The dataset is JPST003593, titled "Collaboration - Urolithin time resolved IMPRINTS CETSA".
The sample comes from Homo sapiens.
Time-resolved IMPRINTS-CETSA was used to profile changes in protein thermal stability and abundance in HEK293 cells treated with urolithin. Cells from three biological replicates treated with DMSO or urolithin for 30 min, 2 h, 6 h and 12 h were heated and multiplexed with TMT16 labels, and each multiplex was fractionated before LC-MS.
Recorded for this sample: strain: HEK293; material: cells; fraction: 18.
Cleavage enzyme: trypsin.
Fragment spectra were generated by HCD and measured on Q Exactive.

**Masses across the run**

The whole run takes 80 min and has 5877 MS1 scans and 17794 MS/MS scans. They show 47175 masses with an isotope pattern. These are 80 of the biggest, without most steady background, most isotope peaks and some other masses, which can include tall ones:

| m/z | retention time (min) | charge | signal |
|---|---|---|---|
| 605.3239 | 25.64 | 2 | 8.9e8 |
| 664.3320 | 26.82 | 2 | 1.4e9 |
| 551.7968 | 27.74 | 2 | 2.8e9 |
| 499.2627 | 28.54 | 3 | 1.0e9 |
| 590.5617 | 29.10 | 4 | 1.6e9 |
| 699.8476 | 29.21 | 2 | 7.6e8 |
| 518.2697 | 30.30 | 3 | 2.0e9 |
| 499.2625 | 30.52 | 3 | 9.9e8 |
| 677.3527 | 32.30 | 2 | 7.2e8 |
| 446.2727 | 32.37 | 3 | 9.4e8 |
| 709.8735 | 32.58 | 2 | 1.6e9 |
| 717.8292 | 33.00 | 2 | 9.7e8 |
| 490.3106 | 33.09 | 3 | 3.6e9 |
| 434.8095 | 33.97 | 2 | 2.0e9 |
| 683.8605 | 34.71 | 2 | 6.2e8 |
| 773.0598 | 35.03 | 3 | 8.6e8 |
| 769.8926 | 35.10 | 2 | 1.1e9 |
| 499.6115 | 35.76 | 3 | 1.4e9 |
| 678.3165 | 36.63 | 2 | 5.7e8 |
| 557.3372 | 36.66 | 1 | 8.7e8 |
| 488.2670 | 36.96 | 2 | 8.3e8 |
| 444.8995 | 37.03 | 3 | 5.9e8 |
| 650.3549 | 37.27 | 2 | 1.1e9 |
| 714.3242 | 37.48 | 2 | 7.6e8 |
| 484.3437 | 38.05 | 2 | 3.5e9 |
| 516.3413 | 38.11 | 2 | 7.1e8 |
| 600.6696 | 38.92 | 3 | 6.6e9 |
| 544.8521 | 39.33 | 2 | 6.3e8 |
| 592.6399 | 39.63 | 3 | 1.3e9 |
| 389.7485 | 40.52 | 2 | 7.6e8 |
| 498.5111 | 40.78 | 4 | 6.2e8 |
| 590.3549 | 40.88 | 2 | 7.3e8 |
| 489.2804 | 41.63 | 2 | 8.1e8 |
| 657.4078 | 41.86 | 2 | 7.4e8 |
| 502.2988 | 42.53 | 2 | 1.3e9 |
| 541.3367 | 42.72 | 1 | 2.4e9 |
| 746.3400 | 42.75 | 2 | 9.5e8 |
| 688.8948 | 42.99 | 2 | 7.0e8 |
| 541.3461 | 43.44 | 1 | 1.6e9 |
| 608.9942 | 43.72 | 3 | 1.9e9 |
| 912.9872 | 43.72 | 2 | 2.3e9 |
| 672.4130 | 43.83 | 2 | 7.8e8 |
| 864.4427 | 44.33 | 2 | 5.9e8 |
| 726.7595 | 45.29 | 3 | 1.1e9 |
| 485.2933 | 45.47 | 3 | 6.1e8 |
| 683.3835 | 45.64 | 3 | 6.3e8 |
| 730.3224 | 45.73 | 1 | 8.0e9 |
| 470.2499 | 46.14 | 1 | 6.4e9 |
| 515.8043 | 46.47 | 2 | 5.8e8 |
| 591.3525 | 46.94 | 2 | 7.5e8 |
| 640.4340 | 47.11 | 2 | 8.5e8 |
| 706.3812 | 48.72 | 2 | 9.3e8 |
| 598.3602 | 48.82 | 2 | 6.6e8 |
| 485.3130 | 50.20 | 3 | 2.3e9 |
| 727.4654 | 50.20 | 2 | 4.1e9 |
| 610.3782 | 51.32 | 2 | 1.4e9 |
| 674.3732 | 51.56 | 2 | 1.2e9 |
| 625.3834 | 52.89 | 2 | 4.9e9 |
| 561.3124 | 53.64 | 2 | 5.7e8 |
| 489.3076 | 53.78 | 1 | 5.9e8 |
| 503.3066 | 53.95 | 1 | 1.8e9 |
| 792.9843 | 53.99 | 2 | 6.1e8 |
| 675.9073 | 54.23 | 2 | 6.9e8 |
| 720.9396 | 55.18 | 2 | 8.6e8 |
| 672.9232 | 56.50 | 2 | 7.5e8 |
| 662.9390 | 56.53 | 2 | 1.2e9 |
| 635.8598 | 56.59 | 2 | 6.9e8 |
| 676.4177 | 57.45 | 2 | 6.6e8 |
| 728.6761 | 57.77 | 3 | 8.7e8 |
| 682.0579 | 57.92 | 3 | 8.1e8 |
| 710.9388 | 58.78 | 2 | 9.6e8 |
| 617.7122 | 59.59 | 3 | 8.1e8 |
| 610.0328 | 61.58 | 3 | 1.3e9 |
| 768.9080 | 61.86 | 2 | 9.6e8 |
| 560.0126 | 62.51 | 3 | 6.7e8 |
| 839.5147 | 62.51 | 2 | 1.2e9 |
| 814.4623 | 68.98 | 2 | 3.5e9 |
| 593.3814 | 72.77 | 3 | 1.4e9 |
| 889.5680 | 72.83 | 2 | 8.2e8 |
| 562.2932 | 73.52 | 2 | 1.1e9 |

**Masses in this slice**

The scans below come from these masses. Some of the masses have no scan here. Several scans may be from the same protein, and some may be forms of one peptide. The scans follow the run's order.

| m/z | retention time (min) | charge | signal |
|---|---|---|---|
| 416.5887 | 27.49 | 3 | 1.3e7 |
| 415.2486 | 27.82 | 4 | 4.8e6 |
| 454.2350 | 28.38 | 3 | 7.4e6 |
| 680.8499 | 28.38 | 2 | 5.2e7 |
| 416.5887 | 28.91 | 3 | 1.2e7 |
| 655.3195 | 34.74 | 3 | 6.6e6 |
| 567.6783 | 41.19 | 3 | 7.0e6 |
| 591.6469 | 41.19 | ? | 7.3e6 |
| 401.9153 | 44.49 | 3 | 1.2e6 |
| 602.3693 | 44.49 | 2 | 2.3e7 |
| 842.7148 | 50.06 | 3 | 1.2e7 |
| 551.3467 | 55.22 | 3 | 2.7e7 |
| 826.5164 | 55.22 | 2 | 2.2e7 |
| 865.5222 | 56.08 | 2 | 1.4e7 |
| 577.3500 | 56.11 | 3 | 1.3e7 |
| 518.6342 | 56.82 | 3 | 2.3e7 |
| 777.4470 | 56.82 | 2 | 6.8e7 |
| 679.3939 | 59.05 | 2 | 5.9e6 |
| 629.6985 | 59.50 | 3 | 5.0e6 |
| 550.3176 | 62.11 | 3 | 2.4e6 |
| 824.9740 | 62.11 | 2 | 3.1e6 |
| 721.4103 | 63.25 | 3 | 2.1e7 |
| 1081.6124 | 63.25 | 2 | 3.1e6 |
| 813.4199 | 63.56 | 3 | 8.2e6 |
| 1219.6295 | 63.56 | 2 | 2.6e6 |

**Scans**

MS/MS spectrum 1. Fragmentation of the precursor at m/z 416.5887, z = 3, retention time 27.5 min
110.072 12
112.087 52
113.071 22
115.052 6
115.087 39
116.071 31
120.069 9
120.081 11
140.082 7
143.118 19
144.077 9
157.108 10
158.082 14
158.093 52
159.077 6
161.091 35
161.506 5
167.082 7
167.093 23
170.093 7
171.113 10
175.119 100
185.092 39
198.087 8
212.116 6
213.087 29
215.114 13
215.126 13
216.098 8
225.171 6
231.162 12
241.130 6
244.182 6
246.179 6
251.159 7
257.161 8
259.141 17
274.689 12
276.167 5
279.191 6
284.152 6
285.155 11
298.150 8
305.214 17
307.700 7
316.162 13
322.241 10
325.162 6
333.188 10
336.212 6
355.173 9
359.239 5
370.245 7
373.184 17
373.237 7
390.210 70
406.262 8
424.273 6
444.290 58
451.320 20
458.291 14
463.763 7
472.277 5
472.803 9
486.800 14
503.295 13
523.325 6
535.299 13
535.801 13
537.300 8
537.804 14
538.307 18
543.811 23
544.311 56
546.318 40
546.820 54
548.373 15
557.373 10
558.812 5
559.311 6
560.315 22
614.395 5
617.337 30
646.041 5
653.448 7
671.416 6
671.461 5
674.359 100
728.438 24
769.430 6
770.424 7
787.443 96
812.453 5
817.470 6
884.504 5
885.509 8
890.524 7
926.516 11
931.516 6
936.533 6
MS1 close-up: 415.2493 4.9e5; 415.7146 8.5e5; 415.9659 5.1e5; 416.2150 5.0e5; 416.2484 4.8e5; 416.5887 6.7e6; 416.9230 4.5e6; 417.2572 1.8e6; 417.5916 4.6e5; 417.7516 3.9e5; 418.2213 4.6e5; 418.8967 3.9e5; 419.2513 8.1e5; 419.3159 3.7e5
Explained peaks: 175.119 is y1 +R; 276.167 is y2 +T; 333.188 is y3 +G; 390.210 is y4 +G; 503.295 is y5 +L; 560.315 is y6 +G; 617.337 is y7 +G; 674.359 is y8 +G; 787.443 is y9 +L; 231.162 is b1 2+ +(tmtpro)-R; 373.237 is b5 2+; 458.291 is b7 2+ +LG; 486.800 is b8 2+ +G; 157.108 is y1-H2O; 158.093 is y1-NH3; 259.141 is y2-NH3; 316.162 is y3-NH3; 373.184 is y4-NH3; 769.430 is y9-H2O; 770.424 is y9-NH3; 557.373 is b2-NH3; 279.191 is b2-NH3 2+; 614.395 is b3-NH3; 307.700 is b3-NH3 2+; 671.416 is b4-NH3; 336.212 is b4-NH3 2+; 728.438 is b5-NH3; 198.087 is internal GGT-H2O; 216.098 is internal GGT; 285.155 is internal LGGG; 112.087 is immonium R-NH3; 305.214 is cleaved tag
What it could be:
1. (tmtpro)-RLGGGLGGTR - confident, 99%

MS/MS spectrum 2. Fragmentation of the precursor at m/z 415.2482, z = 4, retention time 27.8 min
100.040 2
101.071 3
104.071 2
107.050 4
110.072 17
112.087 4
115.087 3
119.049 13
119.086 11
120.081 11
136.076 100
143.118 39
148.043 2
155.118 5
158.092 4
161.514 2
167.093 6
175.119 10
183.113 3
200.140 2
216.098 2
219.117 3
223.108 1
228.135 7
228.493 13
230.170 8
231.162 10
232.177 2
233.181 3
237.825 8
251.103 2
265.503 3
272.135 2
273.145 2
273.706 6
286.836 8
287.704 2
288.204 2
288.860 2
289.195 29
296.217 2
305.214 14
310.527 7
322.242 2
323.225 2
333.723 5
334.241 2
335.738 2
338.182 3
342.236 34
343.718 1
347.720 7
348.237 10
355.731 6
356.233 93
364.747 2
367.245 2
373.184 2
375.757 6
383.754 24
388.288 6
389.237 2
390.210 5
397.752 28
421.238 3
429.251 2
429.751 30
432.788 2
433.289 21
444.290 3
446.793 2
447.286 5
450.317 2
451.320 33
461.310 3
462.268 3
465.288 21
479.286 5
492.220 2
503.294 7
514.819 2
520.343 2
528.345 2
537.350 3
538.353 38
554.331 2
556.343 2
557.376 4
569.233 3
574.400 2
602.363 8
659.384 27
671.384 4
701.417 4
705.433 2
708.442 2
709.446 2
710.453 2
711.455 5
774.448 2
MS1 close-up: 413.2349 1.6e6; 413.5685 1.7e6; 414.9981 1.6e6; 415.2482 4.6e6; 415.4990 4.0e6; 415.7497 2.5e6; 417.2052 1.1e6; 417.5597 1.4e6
Explained peaks: 451.320 is y1 +K(tmtpro); 538.353 is y2 +S; 701.417 is y3 +Y; 231.162 is b1 2+ +(tmtpro)-R; 574.400 is b2 +I; 287.704 is b2 2+; 711.455 is b3 +H; 356.233 is b3 2+; 237.825 is b3 3+; 429.751 is b4 2+ +M(ox); 286.836 is b4 3+; 479.286 is b5 2+ +V; 520.343 is y2-H2O; 557.376 is b2-NH3; 347.720 is b3-NH3 2+; 421.238 is b4-NH3 2+; 223.108 is internal YS-CO; 251.103 is internal YS; 110.072 is immonium H; 112.087 is immonium R-NH3; 136.076 is immonium Y; 305.214 is cleaved tag
What it could be:
1. (tmtpro)-RIHM(ox)VYSK(tmtpro) - confident, 99%

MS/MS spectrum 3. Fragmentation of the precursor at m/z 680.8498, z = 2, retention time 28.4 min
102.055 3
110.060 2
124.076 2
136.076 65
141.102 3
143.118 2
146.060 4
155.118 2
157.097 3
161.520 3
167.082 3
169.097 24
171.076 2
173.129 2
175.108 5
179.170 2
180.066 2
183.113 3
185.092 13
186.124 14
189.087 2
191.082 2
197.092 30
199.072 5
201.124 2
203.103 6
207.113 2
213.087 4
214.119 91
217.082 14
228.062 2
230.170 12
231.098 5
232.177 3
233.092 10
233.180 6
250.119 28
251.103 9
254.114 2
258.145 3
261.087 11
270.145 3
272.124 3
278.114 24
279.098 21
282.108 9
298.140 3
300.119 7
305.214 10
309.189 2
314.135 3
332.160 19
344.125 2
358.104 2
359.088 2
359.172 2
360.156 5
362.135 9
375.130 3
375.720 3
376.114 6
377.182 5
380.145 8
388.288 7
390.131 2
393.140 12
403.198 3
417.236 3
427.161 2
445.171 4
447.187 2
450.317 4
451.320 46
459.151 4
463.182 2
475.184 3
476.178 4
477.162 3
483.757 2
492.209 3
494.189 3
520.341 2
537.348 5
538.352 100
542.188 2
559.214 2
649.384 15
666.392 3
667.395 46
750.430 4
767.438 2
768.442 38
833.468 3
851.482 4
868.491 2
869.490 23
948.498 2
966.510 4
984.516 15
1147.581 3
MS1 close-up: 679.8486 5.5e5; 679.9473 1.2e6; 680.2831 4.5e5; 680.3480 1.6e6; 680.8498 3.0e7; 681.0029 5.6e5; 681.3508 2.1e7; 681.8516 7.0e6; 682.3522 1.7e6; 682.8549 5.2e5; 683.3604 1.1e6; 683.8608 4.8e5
Explained peaks: 451.320 is y1 +K(tmtpro); 538.352 is y2 +S; 667.395 is y3 +E; 768.442 is y4 +T; 869.490 is y5 +T; 984.516 is y6 +D; 1147.581 is y7 +Y; 214.119 is b2 +VN; 377.182 is b3 +Y; 492.209 is b4 +D; 520.341 is y2-H2O; 649.384 is y3-H2O; 750.430 is y4-H2O; 375.720 is y4-H2O 2+; 851.482 is y5-H2O; 966.510 is y6-H2O; 483.757 is y6-H2O 2+; 197.092 is b2-NH3; 359.172 is b3-H2O; 360.156 is b3-NH3; 475.184 is b4-NH3; 186.124 is a2; 175.108 is internal TT-CO; 185.092 is internal TT-H2O; 189.087 is internal DT-CO; 199.072 is internal DT-H2O; 203.103 is internal TT; 213.087 is internal TE-H2O; 217.082 is internal DT; 231.098 is internal TE; 250.119 is internal NY-CO; 251.103 is internal YD-CO; 278.114 is internal NY; 279.098 is internal YD; 362.135 is internal YDT-H2O; 380.145 is internal YDT; 393.140 is internal NYD; 494.189 is internal NYDT; 102.055 is immonium E; 136.076 is immonium Y; 305.214 is cleaved tag
What it could be:
1. VNYDTTESK(tmtpro) - confident, 99%

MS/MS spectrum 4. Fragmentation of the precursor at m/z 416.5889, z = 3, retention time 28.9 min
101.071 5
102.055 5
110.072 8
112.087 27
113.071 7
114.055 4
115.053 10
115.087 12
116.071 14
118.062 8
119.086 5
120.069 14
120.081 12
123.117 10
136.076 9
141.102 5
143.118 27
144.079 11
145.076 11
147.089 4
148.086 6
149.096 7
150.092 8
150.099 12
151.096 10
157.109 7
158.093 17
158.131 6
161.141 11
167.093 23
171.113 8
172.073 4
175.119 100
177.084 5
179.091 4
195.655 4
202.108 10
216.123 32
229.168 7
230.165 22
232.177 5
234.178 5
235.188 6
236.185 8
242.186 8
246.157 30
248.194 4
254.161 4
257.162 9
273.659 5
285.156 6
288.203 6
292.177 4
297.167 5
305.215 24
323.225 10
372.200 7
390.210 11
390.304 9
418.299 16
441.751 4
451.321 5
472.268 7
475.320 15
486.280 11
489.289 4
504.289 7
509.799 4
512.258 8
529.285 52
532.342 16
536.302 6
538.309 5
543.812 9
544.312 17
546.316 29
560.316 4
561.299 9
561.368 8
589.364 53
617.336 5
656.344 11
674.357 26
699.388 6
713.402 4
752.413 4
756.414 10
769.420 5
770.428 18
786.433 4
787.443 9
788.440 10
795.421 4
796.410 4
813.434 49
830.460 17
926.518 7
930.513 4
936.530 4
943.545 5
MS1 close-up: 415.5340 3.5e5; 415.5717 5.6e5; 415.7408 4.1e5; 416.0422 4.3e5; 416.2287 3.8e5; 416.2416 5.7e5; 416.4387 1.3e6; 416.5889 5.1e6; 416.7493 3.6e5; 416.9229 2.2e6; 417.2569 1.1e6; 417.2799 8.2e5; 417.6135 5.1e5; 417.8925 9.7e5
Explained peaks: 175.119 is y1 +R; 489.289 is y4 +GTR; 546.316 is y5 +G; 273.659 is y5 2+; 830.460 is y9; 418.299 is b1 +(tmtpro)-L; 475.320 is b2 +G; 532.342 is b3 +G; 589.364 is b4 +G; 157.109 is y1-H2O; 158.093 is y1-NH3; 472.268 is y4-NH3; 529.285 is y5-NH3; 699.388 is y7-NH3; 756.414 is y8-NH3; 813.434 is y9-NH3; 390.304 is a1; 561.368 is a4; 172.073 is internal GGG; 285.156 is internal GGGL; 372.200 is internal GGTR; 112.087 is immonium R-NH3; 305.215 is cleaved tag
What it could be:
1. (tmtpro)-LGGGLGGTRR - confident, 99%

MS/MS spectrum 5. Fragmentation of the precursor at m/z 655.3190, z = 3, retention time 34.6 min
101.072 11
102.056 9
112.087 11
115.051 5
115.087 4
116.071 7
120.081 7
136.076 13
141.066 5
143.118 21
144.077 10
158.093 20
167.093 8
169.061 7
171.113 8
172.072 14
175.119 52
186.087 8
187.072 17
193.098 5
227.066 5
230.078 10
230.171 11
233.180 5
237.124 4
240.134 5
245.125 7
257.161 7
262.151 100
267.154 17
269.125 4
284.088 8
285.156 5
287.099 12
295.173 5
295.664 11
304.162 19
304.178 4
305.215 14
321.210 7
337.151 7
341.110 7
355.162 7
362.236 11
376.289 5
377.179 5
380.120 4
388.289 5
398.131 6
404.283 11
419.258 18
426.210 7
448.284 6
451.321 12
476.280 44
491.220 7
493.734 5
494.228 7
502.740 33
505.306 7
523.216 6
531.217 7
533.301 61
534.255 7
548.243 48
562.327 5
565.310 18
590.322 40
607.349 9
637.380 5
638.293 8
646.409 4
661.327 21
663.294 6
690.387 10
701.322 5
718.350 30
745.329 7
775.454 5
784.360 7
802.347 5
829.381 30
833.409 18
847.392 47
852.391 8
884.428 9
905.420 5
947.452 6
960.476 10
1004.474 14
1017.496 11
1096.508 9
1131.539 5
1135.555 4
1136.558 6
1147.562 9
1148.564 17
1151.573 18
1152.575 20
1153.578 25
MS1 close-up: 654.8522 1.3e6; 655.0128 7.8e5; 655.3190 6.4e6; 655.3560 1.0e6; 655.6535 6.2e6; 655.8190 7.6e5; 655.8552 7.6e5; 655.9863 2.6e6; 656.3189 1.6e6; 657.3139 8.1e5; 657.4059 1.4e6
Explained peaks: 175.119 is y1 +R; 262.151 is y2 +S; 377.179 is y3 +D; 491.220 is y4 +N; 548.243 is y5 +G; 661.327 is y6 +L; 718.350 is y7 +G; 847.392 is y8 +E; 960.476 is y9 +L; 1017.496 is y10 +G; 1131.539 is y11 +N; 362.236 is b1 +(tmtpro)-G; 419.258 is b2 +G; 476.280 is b3 +G; 533.301 is b4 +G; 590.322 is b5 +G; 833.409 is b7 +QD; 947.452 is b8 +N; 1004.474 is b9 +G; 158.093 is y1-NH3; 245.125 is y2-NH3; 531.217 is y5-NH3; 701.322 is y7-NH3; 829.381 is y8-H2O; 448.284 is a3; 505.306 is a4; 562.327 is a5; 115.051 is internal GG; 143.118 is internal GL-CO; 144.077 is internal NG-CO; 169.061 is internal EG-H2O; 171.113 is internal GL; 172.072 is internal NG; 186.087 is internal GQ; 187.072 is internal EG; 230.078 is internal DN; 285.156 is internal NGL; 287.099 is internal DNG; 101.072 is immonium Q; 102.056 is immonium E; 112.087 is immonium R-NH3; 305.215 is cleaved tag
What it could be:
1. (tmtpro)-GGGGGQDNGLEGLGNDSR - confident, 99%

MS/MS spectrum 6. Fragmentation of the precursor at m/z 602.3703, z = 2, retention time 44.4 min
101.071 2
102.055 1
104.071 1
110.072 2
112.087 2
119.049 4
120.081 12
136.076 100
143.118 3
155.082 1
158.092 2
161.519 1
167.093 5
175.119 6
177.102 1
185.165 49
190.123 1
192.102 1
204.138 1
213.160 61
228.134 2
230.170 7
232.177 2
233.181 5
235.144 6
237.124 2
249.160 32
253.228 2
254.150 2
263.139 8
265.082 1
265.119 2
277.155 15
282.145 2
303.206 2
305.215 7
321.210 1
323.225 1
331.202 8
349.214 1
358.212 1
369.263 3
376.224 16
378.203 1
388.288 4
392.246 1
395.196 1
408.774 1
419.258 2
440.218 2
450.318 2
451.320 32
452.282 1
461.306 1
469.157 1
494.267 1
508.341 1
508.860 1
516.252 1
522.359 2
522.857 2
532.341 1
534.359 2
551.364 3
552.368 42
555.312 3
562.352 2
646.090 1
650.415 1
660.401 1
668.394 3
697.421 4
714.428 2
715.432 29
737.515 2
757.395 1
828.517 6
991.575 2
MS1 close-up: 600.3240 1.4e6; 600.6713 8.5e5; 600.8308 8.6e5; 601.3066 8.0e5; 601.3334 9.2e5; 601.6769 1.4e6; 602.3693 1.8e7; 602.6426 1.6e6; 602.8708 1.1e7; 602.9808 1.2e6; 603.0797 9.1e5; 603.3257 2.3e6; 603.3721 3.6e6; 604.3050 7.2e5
Explained peaks: 451.320 is y1 +K(tmtpro); 552.368 is y2 +T; 715.432 is y3 +Y; 828.517 is y4 +L; 991.575 is y5 +Y; 213.160 is b2 +IV; 376.224 is b3 +Y; 534.359 is y2-H2O; 697.421 is y3-H2O; 358.212 is b3-H2O; 185.165 is a2; 235.144 is internal VY-CO; 237.124 is internal YT-CO; 249.160 is internal YL-CO; 263.139 is internal VY; 265.119 is internal YT; 277.155 is internal YL; 378.203 is internal LYT; 440.218 is internal YLY; 136.076 is immonium Y; 305.215 is cleaved tag
What it could be:
1. IVYLYTK(tmtpro) - fairly confident, 95%

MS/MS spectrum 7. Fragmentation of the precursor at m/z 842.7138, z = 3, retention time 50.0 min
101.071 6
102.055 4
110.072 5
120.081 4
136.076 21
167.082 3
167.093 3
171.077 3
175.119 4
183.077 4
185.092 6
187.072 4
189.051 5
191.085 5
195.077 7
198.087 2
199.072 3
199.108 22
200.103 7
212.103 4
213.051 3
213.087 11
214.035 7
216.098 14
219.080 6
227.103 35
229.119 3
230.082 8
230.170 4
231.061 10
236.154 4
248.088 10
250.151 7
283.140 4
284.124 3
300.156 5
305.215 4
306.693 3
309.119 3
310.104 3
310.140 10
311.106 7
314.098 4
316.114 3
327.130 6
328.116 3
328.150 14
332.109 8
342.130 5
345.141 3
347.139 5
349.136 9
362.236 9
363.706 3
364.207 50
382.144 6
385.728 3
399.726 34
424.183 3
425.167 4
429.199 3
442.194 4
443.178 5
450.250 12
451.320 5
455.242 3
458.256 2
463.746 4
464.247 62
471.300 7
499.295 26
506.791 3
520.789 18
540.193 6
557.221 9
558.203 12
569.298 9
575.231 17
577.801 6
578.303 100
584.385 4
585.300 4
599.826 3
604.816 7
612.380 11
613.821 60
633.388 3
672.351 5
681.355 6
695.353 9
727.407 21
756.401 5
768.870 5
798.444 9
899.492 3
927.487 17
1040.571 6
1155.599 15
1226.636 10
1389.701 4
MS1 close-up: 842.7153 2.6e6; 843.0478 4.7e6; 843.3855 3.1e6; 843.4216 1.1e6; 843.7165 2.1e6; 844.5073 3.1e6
Explained peaks: 248.088 is y2 +ND; 349.136 is y3 +T; 575.231 is y5 +PE; 362.236 is b1 +(tmtpro)-G; 499.295 is b2 +H; 250.151 is b2 2+; 612.380 is b3 +L; 306.693 is b3 2+; 727.407 is b4 +D; 364.207 is b4 2+; 798.444 is b5 +A; 399.726 is b5 2+; 927.487 is b6 +E; 464.247 is b6 2+; 1040.571 is b7 +L; 520.789 is b7 2+; 1155.599 is b8 +D; 578.303 is b8 2+; 1226.636 is b9 +A; 613.821 is b9 2+; 1389.701 is b10 +Y; 695.353 is b10 2+; 768.870 is b11 2+ +M(ox); 231.061 is y2-NH3; 332.109 is y3-NH3; 557.221 is y5-H2O; 558.203 is y5-NH3; 455.242 is b6-H2O 2+; 569.298 is b8-H2O 2+; 604.816 is b9-H2O 2+; 471.300 is a2; 584.385 is a3; 899.492 is a6; 185.092 is internal DP-CO; 187.072 is internal DA; 191.085 is internal M(ox)A-CO; 198.087 is internal TN-H2O; 199.108 is internal PE-CO; 200.103 is internal AQ; 213.087 is internal DP; 216.098 is internal TN; 219.080 is internal M(ox)A; 227.103 is internal PE; 229.119 is internal LD; 300.156 is internal LDA; 310.140 is internal PET-H2O; 311.106 is internal YM(ox); 316.114 is internal DAE; 327.130 is internal QTD-H2O; 328.150 is internal PET; 342.130 is internal DPE; 345.141 is internal QTD; 347.139 is internal M(ox)AQ; 382.144 is internal AYM(ox); 429.199 is internal LDAE; 442.194 is internal QTDP; 443.178 is internal TDPE; 101.071 is immonium Q; 102.055 is immonium E; 110.072 is immonium H; 136.076 is immonium Y; 305.215 is cleaved tag
What it could be:
1. (tmtpro)-GHLDAELDAYM(ox)AQTDPETND - confident, 99%

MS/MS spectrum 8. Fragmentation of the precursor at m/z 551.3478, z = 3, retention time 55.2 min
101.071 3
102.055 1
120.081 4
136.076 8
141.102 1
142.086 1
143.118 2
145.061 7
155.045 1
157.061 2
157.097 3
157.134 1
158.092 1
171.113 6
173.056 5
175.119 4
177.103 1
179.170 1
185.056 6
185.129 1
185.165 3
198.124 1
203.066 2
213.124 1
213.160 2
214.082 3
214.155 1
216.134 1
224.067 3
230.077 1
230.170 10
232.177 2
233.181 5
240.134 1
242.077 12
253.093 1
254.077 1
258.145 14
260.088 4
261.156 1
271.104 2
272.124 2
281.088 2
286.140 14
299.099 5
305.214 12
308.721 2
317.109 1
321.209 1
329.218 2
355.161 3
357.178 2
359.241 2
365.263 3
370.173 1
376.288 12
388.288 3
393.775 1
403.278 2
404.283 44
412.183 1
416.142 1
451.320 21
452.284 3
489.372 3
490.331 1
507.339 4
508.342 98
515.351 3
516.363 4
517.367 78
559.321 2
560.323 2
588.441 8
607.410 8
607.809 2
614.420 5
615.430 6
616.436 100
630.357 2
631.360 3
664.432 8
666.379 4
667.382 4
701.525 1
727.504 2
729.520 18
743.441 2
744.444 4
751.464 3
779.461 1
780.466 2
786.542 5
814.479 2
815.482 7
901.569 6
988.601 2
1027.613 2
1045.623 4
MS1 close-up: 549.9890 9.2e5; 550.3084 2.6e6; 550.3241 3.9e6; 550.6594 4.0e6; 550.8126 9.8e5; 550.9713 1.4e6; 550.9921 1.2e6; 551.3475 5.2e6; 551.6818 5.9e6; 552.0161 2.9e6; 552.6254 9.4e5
Explained peaks: 451.320 is y1 +K(tmtpro); 508.342 is y2 +G; 607.410 is y3 +V; 664.432 is y4 +G; 751.464 is y5 +S; 404.283 is b1 +(tmtpro)-V; 517.367 is b2 +L; 616.436 is b3 +V; 729.520 is b4 +L; 786.542 is b5 +G; 901.569 is b6 +D; 988.601 is b7 +S; 1045.623 is b8 +G; 490.331 is y2-H2O; 1027.613 is b8-H2O; 376.288 is a1; 489.372 is a2; 588.441 is a3; 701.525 is a4; 143.118 is internal LG-CO; 145.061 is internal SG; 157.097 is internal GV; 171.113 is internal LG; 173.056 is internal GD; 185.056 is internal DS-H2O; 185.165 is internal LV-CO; 203.066 is internal DS; 213.160 is internal LV; 242.077 is internal GDS-H2O; 260.088 is internal GDS; 286.140 is internal LGD; 317.109 is internal GDSG; 305.214 is cleaved tag
What it could be:
1. (tmtpro)-VLVLGDSGVGK(tmtpro) - fairly confident, 95%

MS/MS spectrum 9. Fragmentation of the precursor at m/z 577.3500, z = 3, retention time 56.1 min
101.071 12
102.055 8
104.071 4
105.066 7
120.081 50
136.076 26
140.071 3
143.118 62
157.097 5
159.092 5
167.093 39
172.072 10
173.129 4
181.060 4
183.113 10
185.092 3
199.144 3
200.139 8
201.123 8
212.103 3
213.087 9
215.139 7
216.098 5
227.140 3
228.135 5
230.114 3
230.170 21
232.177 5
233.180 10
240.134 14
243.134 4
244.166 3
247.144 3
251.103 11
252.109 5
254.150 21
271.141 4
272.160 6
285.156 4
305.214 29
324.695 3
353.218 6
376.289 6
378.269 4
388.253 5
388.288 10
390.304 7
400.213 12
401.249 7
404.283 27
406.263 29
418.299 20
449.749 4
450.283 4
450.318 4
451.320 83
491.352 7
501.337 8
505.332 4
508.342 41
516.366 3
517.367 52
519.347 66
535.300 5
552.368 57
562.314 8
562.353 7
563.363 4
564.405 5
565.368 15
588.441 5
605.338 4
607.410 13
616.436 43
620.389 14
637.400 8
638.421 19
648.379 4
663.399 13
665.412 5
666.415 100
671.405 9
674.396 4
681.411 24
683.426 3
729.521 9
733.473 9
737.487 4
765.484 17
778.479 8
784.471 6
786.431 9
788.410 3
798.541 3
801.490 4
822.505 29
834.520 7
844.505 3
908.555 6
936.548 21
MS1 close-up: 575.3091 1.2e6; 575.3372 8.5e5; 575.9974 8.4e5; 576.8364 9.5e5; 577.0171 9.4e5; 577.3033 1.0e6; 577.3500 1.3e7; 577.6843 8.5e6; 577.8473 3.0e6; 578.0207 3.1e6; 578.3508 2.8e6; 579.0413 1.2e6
Explained peaks: 451.320 is y1 +K(tmtpro); 552.368 is y2 +T; 681.411 is y3 +E; 406.263 is b1 +(tmtpro)-T; 519.347 is b2 +L; 666.415 is b3 +F; 765.484 is b4 +V; 822.505 is b5 +G; 936.548 is b6 +N; 663.399 is y3-H2O; 501.337 is b2-H2O; 378.269 is a1; 491.352 is a2; 638.421 is a3; 737.487 is a4; 908.555 is a6; 271.141 is internal VGN; 285.156 is internal GNL; 102.055 is immonium E; 120.081 is immonium F; 305.214 is cleaved tag
What it could be:
1. (tmtpro)-TLFVGNLETK(tmtpro) - confident, 99%

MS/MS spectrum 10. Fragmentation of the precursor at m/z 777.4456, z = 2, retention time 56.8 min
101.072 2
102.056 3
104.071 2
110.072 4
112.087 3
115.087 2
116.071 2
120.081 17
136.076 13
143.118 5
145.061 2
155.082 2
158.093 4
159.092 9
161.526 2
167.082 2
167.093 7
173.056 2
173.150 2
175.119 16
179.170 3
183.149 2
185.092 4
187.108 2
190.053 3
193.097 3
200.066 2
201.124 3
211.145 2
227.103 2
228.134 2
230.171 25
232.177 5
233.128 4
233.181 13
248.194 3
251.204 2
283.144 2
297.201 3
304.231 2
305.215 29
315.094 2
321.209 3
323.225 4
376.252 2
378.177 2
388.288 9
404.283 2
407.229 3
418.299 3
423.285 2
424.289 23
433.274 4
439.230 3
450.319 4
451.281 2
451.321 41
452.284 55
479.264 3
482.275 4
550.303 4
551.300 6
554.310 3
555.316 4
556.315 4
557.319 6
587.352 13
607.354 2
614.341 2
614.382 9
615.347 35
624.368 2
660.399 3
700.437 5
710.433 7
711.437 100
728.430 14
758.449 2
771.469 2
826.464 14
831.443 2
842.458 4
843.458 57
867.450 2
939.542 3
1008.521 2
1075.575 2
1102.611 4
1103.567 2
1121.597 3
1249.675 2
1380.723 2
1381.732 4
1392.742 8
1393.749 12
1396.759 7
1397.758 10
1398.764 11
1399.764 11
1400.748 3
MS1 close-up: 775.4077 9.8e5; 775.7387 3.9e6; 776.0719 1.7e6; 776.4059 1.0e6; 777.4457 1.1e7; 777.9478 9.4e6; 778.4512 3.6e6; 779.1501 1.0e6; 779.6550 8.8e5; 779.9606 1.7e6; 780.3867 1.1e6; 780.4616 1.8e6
Explained peaks: 451.321 is y1 +K(tmtpro); 614.382 is y2 +Y; 711.437 is y3 +P; 826.464 is y4 +D; 939.542 is y5 +I; 1102.611 is y6 +Y; 452.284 is b1 +(tmtpro)-F; 615.347 is b2 +Y; 728.430 is b3 +I; 843.458 is b4 +D; 1103.567 is b6 +PY; 424.289 is a1; 587.352 is a2; 700.437 is a3; 1075.575 is a6; 120.081 is immonium F; 136.076 is immonium Y; 305.215 is cleaved tag
What it could be:
1. (tmtpro)-FYIDPYK(tmtpro) - confident, 99%

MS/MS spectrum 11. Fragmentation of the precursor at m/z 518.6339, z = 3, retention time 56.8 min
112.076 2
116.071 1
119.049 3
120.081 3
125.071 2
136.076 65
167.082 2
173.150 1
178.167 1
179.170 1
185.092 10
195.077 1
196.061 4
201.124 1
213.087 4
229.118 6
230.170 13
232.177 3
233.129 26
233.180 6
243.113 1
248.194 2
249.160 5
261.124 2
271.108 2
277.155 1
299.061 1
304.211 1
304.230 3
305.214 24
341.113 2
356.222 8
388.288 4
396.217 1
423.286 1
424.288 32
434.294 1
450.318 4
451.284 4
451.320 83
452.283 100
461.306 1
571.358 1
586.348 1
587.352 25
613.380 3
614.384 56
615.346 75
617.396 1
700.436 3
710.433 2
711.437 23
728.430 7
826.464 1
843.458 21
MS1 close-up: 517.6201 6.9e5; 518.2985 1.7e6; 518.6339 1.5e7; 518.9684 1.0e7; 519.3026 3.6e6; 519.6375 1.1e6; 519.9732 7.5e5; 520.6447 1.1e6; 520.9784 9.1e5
Same neutral mass as scan 10, in a different charge state and at about the same time. The peaks in common include scan 10's b1, b2, b3, b4, y1, y2, y3 and y4.
Explained peaks: 451.320 is y1 +K(tmtpro); 614.384 is y2 +Y; 711.437 is y3 +P; 356.222 is y3 2+; 826.464 is y4 +D; 452.283 is b1 +(tmtpro)-F; 615.346 is b2 +Y; 728.430 is b3 +I; 843.458 is b4 +D; 434.294 is y1-NH3; 424.288 is a1; 587.352 is a2; 700.436 is a3; 185.092 is internal DP-CO; 201.124 is internal ID-CO; 213.087 is internal DP; 229.118 is internal ID; 233.129 is internal PY-CO; 249.160 is internal YI-CO; 261.124 is internal PY; 277.155 is internal YI; 120.081 is immonium F; 136.076 is immonium Y; 305.214 is cleaved tag
What it could be:
1. (tmtpro)-FYIDPYK(tmtpro) - confident, 99%

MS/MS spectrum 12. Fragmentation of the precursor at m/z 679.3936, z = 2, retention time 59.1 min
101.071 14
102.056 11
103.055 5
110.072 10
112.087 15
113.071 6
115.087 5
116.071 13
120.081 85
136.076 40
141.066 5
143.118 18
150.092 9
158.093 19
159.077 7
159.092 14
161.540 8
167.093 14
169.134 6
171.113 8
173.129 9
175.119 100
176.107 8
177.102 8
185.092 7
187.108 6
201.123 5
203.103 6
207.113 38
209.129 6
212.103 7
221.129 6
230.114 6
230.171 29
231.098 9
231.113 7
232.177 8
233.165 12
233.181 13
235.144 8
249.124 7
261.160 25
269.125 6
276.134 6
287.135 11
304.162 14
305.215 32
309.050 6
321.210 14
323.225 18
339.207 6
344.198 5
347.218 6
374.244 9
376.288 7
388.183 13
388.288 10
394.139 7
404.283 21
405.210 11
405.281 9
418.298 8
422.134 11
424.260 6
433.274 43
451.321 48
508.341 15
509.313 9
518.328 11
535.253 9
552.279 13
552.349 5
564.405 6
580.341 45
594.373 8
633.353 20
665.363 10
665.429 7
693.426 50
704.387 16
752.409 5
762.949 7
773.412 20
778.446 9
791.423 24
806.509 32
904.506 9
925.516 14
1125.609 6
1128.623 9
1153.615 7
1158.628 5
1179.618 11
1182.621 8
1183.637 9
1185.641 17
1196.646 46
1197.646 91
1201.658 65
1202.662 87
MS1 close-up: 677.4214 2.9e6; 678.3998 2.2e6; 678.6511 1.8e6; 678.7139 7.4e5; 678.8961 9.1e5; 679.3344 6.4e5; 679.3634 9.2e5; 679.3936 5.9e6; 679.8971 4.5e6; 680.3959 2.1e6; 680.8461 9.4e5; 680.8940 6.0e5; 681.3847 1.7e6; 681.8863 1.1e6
Explained peaks: 175.119 is y1 +R; 304.162 is y2 +E; 405.210 is y3 +T; 552.279 is y4 +F; 665.363 is y5 +L; 778.446 is y6 +L; 925.516 is y7 +F; 433.274 is b1 +(tmtpro)-Q; 580.341 is b2 +F; 693.426 is b3 +L; 806.509 is b4 +L; 158.093 is y1-NH3; 287.135 is y2-NH3; 388.183 is y3-NH3; 535.253 is y4-NH3; 405.281 is a1; 552.349 is a2; 665.429 is a3; 374.244 is internal FLL; 101.071 is immonium Q; 102.056 is immonium E; 112.087 is immonium R-NH3; 120.081 is immonium F; 305.215 is cleaved tag
What it could be:
1. (tmtpro)-QFLLFTER - confident, 99%

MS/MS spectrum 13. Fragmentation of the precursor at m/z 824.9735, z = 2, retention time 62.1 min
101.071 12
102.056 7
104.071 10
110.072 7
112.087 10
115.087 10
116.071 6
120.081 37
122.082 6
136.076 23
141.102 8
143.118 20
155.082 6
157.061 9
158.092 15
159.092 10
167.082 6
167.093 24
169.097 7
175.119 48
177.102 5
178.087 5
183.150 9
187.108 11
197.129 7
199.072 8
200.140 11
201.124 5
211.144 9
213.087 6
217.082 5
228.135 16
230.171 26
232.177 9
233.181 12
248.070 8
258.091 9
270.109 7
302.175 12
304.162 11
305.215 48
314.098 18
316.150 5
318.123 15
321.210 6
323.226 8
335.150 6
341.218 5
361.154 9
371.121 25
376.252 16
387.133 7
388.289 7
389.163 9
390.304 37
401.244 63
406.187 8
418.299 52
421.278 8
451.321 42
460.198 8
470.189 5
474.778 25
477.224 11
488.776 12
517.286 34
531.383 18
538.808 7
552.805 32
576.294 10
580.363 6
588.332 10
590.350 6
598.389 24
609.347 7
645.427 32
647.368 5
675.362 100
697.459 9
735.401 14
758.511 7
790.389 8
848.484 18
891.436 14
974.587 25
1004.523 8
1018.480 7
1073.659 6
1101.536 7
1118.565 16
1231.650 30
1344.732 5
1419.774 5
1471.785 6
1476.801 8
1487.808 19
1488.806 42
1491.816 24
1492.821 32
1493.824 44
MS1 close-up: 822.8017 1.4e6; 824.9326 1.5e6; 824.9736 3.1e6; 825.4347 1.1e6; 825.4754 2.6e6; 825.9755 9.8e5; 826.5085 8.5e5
Explained peaks: 175.119 is y1 +R; 335.150 is y2 +C(cam); 406.187 is y3 +A; 477.224 is y4 +A; 576.294 is y5 +V; 675.362 is y6 +V; 790.389 is y7 +D; 891.436 is y8 +T; 1004.523 is y9 +I; 1118.565 is y10 +N; 1231.650 is y11 +L; 418.299 is b1 +(tmtpro)-I; 531.383 is b2 +L; 645.427 is b3 +N; 758.511 is b4 +I; 974.587 is b6 +TD; 1073.659 is b7 +V; 158.092 is y1-NH3; 318.123 is y2-NH3; 389.163 is y3-NH3; 460.198 is y4-NH3; 1101.536 is y10-NH3; 390.304 is a1; 316.150 is internal TDV; 341.218 is internal LNI; 112.087 is immonium R-NH3; 305.215 is cleaved tag
What it could be:
1. (tmtpro)-ILNITDVVAAC(cam)R - confident, 99%

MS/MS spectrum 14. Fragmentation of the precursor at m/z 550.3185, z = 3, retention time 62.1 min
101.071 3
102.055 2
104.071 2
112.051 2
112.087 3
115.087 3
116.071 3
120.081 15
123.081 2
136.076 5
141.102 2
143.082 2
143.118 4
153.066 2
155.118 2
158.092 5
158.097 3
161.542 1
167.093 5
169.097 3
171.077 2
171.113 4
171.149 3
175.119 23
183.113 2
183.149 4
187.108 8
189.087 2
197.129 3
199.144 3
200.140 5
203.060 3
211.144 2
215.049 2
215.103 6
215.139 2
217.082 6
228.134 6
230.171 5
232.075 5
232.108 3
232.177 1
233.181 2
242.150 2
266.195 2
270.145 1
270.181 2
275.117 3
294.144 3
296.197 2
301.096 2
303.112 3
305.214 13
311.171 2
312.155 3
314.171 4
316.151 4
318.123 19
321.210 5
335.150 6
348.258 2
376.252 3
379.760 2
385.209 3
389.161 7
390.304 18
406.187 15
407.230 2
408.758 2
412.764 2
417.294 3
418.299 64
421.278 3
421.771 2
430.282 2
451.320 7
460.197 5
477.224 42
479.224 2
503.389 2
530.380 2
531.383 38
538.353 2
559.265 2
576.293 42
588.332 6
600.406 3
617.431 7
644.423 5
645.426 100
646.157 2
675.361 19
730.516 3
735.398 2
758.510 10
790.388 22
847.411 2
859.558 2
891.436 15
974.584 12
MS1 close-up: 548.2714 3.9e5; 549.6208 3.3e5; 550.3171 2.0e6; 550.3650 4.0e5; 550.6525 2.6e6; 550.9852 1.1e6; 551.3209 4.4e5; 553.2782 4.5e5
The same neutral mass as scan 13, in a different charge state and at about the same time. Shared peaks include scan 13's y1, y2, y3, y4, y5, y6, y7 and y8.
Explained peaks: 175.119 is y1 +R; 335.150 is y2 +C(cam); 406.187 is y3 +A; 477.224 is y4 +A; 576.293 is y5 +V; 675.361 is y6 +V; 790.388 is y7 +D; 891.436 is y8 +T; 418.299 is b1 +(tmtpro)-I; 531.383 is b2 +L; 645.426 is b3 +N; 758.510 is b4 +I; 859.558 is b5 +T; 974.584 is b6 +D; 158.092 is y1-NH3; 318.123 is y2-NH3; 389.161 is y3-NH3; 460.197 is y4-NH3; 559.265 is y5-NH3; 390.304 is a1; 503.389 is a2; 617.431 is a3; 730.516 is a4; 115.087 is internal AA-CO; 143.082 is internal AA; 143.118 is internal VA-CO; 171.113 is internal VA; 171.149 is internal VV-CO; 187.108 is internal DV-CO; 189.087 is internal TD-CO; 197.129 is internal IT-H2O; 199.144 is internal VV; 200.140 is internal LN-CO; 215.103 is internal DV; 215.139 is internal IT; 217.082 is internal TD; 228.134 is internal LN; 232.075 is internal AC(cam); 242.150 is internal VAA; 270.181 is internal VVA; 303.112 is internal AAC(cam); 314.171 is internal DVV; 316.151 is internal TDV; 385.209 is internal DVVA; 112.087 is immonium R-NH3; 305.214 is cleaved tag
What it could be:
1. (tmtpro)-ILNITDVVAAC(cam)R - confident, 99%

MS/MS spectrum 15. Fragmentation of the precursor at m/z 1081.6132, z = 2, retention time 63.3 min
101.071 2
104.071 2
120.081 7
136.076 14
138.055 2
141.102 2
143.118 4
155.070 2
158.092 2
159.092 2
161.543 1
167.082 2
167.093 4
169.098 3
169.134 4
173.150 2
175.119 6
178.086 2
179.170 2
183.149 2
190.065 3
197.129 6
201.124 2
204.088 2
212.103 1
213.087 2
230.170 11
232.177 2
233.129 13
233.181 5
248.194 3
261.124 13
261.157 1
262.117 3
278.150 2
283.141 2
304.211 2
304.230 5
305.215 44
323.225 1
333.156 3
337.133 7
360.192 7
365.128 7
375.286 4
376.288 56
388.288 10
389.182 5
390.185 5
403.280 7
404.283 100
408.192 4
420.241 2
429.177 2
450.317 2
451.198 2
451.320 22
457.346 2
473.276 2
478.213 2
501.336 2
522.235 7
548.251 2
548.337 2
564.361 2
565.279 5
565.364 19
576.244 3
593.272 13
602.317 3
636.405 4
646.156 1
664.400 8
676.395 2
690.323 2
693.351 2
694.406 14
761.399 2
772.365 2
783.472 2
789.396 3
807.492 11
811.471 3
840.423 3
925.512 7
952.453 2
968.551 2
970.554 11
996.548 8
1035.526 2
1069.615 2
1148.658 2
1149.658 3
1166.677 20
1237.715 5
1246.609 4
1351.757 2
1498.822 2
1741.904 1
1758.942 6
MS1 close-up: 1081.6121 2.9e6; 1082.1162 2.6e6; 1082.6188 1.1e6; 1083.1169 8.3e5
Explained peaks: 451.320 is y1 +K(tmtpro); 565.364 is y2 +N; 694.406 is y3 +E; 807.492 is y4 +L; 970.554 is y5 +Y; 1069.615 is y6 +V; 1166.677 is y7 +P; 1237.715 is y8 +A; 1351.757 is y9 +N; 1498.822 is y10 +F; 1758.942 is y12 +PY; 404.283 is b1 +(tmtpro)-V; 501.336 is b2 +P; 664.400 is b3 +Y; 811.471 is b4 +F; 925.512 is b5 +N; 996.548 is b6 +A; 548.337 is y2-NH3; 676.395 is y3-H2O; 1148.658 is y7-H2O; 1149.658 is y7-NH3; 1741.904 is y12-NH3; 376.288 is a1; 636.405 is a3; 783.472 is a4; 968.551 is a6; 141.102 is internal AP-CO; 169.098 is internal AP; 169.134 is internal PV-CO; 197.129 is internal PV; 233.129 is internal PY-CO; 261.124 is internal PY; 262.117 is internal FN; 283.141 is internal NAP; 333.156 is internal FNA; 360.192 is internal PVY; 408.192 is internal PYF; 473.276 is internal PVYL; 522.235 is internal PYFN; 593.272 is internal PYFNA; 602.317 is internal PVYLE; 690.323 is internal PYFNAP; 120.081 is immonium F; 136.076 is immonium Y; 305.215 is cleaved tag
What it could be:
1. (tmtpro)-VPYFNAPVYLENK(tmtpro) - confident, 99%

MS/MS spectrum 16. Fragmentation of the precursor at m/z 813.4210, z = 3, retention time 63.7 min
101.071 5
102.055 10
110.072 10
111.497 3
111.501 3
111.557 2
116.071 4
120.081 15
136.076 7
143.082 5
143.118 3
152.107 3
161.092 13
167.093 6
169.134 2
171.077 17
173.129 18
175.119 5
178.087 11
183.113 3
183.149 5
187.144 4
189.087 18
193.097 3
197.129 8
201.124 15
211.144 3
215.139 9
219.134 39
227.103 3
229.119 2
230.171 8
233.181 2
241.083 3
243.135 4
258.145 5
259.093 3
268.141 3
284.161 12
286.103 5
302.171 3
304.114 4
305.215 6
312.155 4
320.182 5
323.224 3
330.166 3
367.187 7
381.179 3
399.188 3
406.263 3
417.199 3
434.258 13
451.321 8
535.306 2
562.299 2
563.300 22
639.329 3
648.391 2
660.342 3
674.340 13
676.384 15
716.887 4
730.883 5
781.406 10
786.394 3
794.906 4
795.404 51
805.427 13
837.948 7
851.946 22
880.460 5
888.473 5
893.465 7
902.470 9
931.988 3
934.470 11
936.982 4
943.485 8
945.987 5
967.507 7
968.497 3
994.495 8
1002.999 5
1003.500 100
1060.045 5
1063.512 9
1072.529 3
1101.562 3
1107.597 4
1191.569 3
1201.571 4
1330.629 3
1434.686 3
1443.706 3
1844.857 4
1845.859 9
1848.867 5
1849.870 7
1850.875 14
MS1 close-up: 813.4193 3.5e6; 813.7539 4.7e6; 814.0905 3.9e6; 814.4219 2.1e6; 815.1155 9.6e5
Explained peaks: 219.134 is y2 +SL; 320.182 is y3 +T; 1002.999 is y17 2+; 434.258 is b1 +(tmtpro)-E; 563.300 is b2 +E; 676.384 is b3 +L; 805.427 is b4 +E; 934.470 is b5 +E; 1063.512 is b6 +E; 1191.569 is b7 +Q; 674.340 is b8 2+ +R; 730.883 is b9 2+ +I; 795.404 is b10 2+ +E; 851.946 is b11 2+ +L; 902.470 is b12 2+ +T; 945.987 is b13 2+ +S; 1003.500 is b14 2+ +D; 1060.045 is b15 2+ +L; 201.124 is y2-H2O; 302.171 is y3-H2O; 786.394 is b10-H2O 2+; 893.465 is b12-H2O 2+; 936.982 is b13-H2O 2+; 994.495 is b14-H2O 2+; 1101.562 is b16-H2O 2+; 406.263 is a1; 535.306 is a2; 648.391 is a3; 161.092 is internal TS-CO; 171.077 is internal TS-H2O; 187.144 is internal LT-CO; 189.087 is internal TS; 197.129 is internal LT-H2O; 215.139 is internal LT; 229.119 is internal DL; 241.083 is internal EE-H2O; 243.135 is internal EL; 259.093 is internal EE; 286.103 is internal TSD-H2O; 304.114 is internal TSD; 312.155 is internal DLT-H2O; 330.166 is internal DLT; 417.199 is internal LTSD; 101.071 is immonium Q; 102.055 is immonium E; 305.215 is cleaved tag
What it could be:
1. (tmtpro)-EELEEEQRIELTSDLTSL - confident, 99%

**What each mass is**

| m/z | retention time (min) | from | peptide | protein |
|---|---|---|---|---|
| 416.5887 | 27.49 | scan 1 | (tmtpro)-RLGGGLGGTR | SNRNP70 |
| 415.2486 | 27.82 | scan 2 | (tmtpro)-RIHM(ox)VYSK(tmtpro) | SNRNP70 |
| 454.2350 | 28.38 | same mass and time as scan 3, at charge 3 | VNYDTTESK(tmtpro) | SNRNP70 |
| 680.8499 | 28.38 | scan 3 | VNYDTTESK(tmtpro) | SNRNP70 |
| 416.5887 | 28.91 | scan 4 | (tmtpro)-LGGGLGGTRR | SNRNP70 |
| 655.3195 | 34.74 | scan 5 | (tmtpro)-GGGGGQDNGLEGLGNDSR | SNRNP70 |
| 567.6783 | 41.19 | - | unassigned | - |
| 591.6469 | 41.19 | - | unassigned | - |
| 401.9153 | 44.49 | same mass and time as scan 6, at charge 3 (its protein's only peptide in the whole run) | IVYLYTK(tmtpro) | RPL34 (rests on one peptide) |
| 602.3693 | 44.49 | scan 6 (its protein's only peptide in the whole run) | IVYLYTK(tmtpro) | RPL34 (rests on one peptide) |
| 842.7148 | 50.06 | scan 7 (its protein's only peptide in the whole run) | (tmtpro)-GHLDAELDAYM(ox)AQTDPETND | CHTOP (rests on one peptide) |
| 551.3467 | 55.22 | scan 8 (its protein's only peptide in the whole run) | (tmtpro)-VLVLGDSGVGK(tmtpro) | RABL3 (rests on one peptide) |
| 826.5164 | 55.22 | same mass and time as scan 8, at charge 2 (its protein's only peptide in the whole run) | (tmtpro)-VLVLGDSGVGK(tmtpro) | RABL3 (rests on one peptide) |
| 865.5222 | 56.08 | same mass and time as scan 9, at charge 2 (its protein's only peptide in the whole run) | (tmtpro)-TLFVGNLETK(tmtpro) | RBM7 (rests on one peptide) |
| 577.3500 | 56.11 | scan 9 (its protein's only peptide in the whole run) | (tmtpro)-TLFVGNLETK(tmtpro) | RBM7 (rests on one peptide) |
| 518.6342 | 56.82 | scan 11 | (tmtpro)-FYIDPYK(tmtpro) | GAR1 |
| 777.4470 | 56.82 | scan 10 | (tmtpro)-FYIDPYK(tmtpro) | GAR1 |
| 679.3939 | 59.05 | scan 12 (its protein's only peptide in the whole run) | (tmtpro)-QFLLFTER | UTP25 (rests on one peptide) |
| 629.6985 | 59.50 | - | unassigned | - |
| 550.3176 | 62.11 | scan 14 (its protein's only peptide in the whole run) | (tmtpro)-ILNITDVVAAC(cam)R | NIPBL (rests on one peptide) |
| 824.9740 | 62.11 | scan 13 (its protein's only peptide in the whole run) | (tmtpro)-ILNITDVVAAC(cam)R | NIPBL (rests on one peptide) |
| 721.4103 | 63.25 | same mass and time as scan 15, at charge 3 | (tmtpro)-VPYFNAPVYLENK(tmtpro) | GAR1 |
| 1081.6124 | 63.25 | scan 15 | (tmtpro)-VPYFNAPVYLENK(tmtpro) | GAR1 |
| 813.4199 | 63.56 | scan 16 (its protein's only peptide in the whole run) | (tmtpro)-EELEEEQRIELTSDLTSL | MXRA7 (rests on one peptide) |
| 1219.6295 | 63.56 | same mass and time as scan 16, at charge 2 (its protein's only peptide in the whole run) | (tmtpro)-EELEEEQRIELTSDLTSL | MXRA7 (rests on one peptide) |

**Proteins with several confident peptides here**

- Scans 1, 2, 3, 4 and 5: 5 peptides of U1 small nuclear ribonucleoprotein 70 kDa (SNRNP70, P08621). These scans cover residues 110-118, 131-138, 191-201 and 394-411 of its 437 residues.
- Scans 10, 11 and 15: 2 peptides of H/ACA ribonucleoprotein complex subunit 1 (GAR1, Q9NY12). These scans cover residues 95-107 and 144-150 of its 217 residues.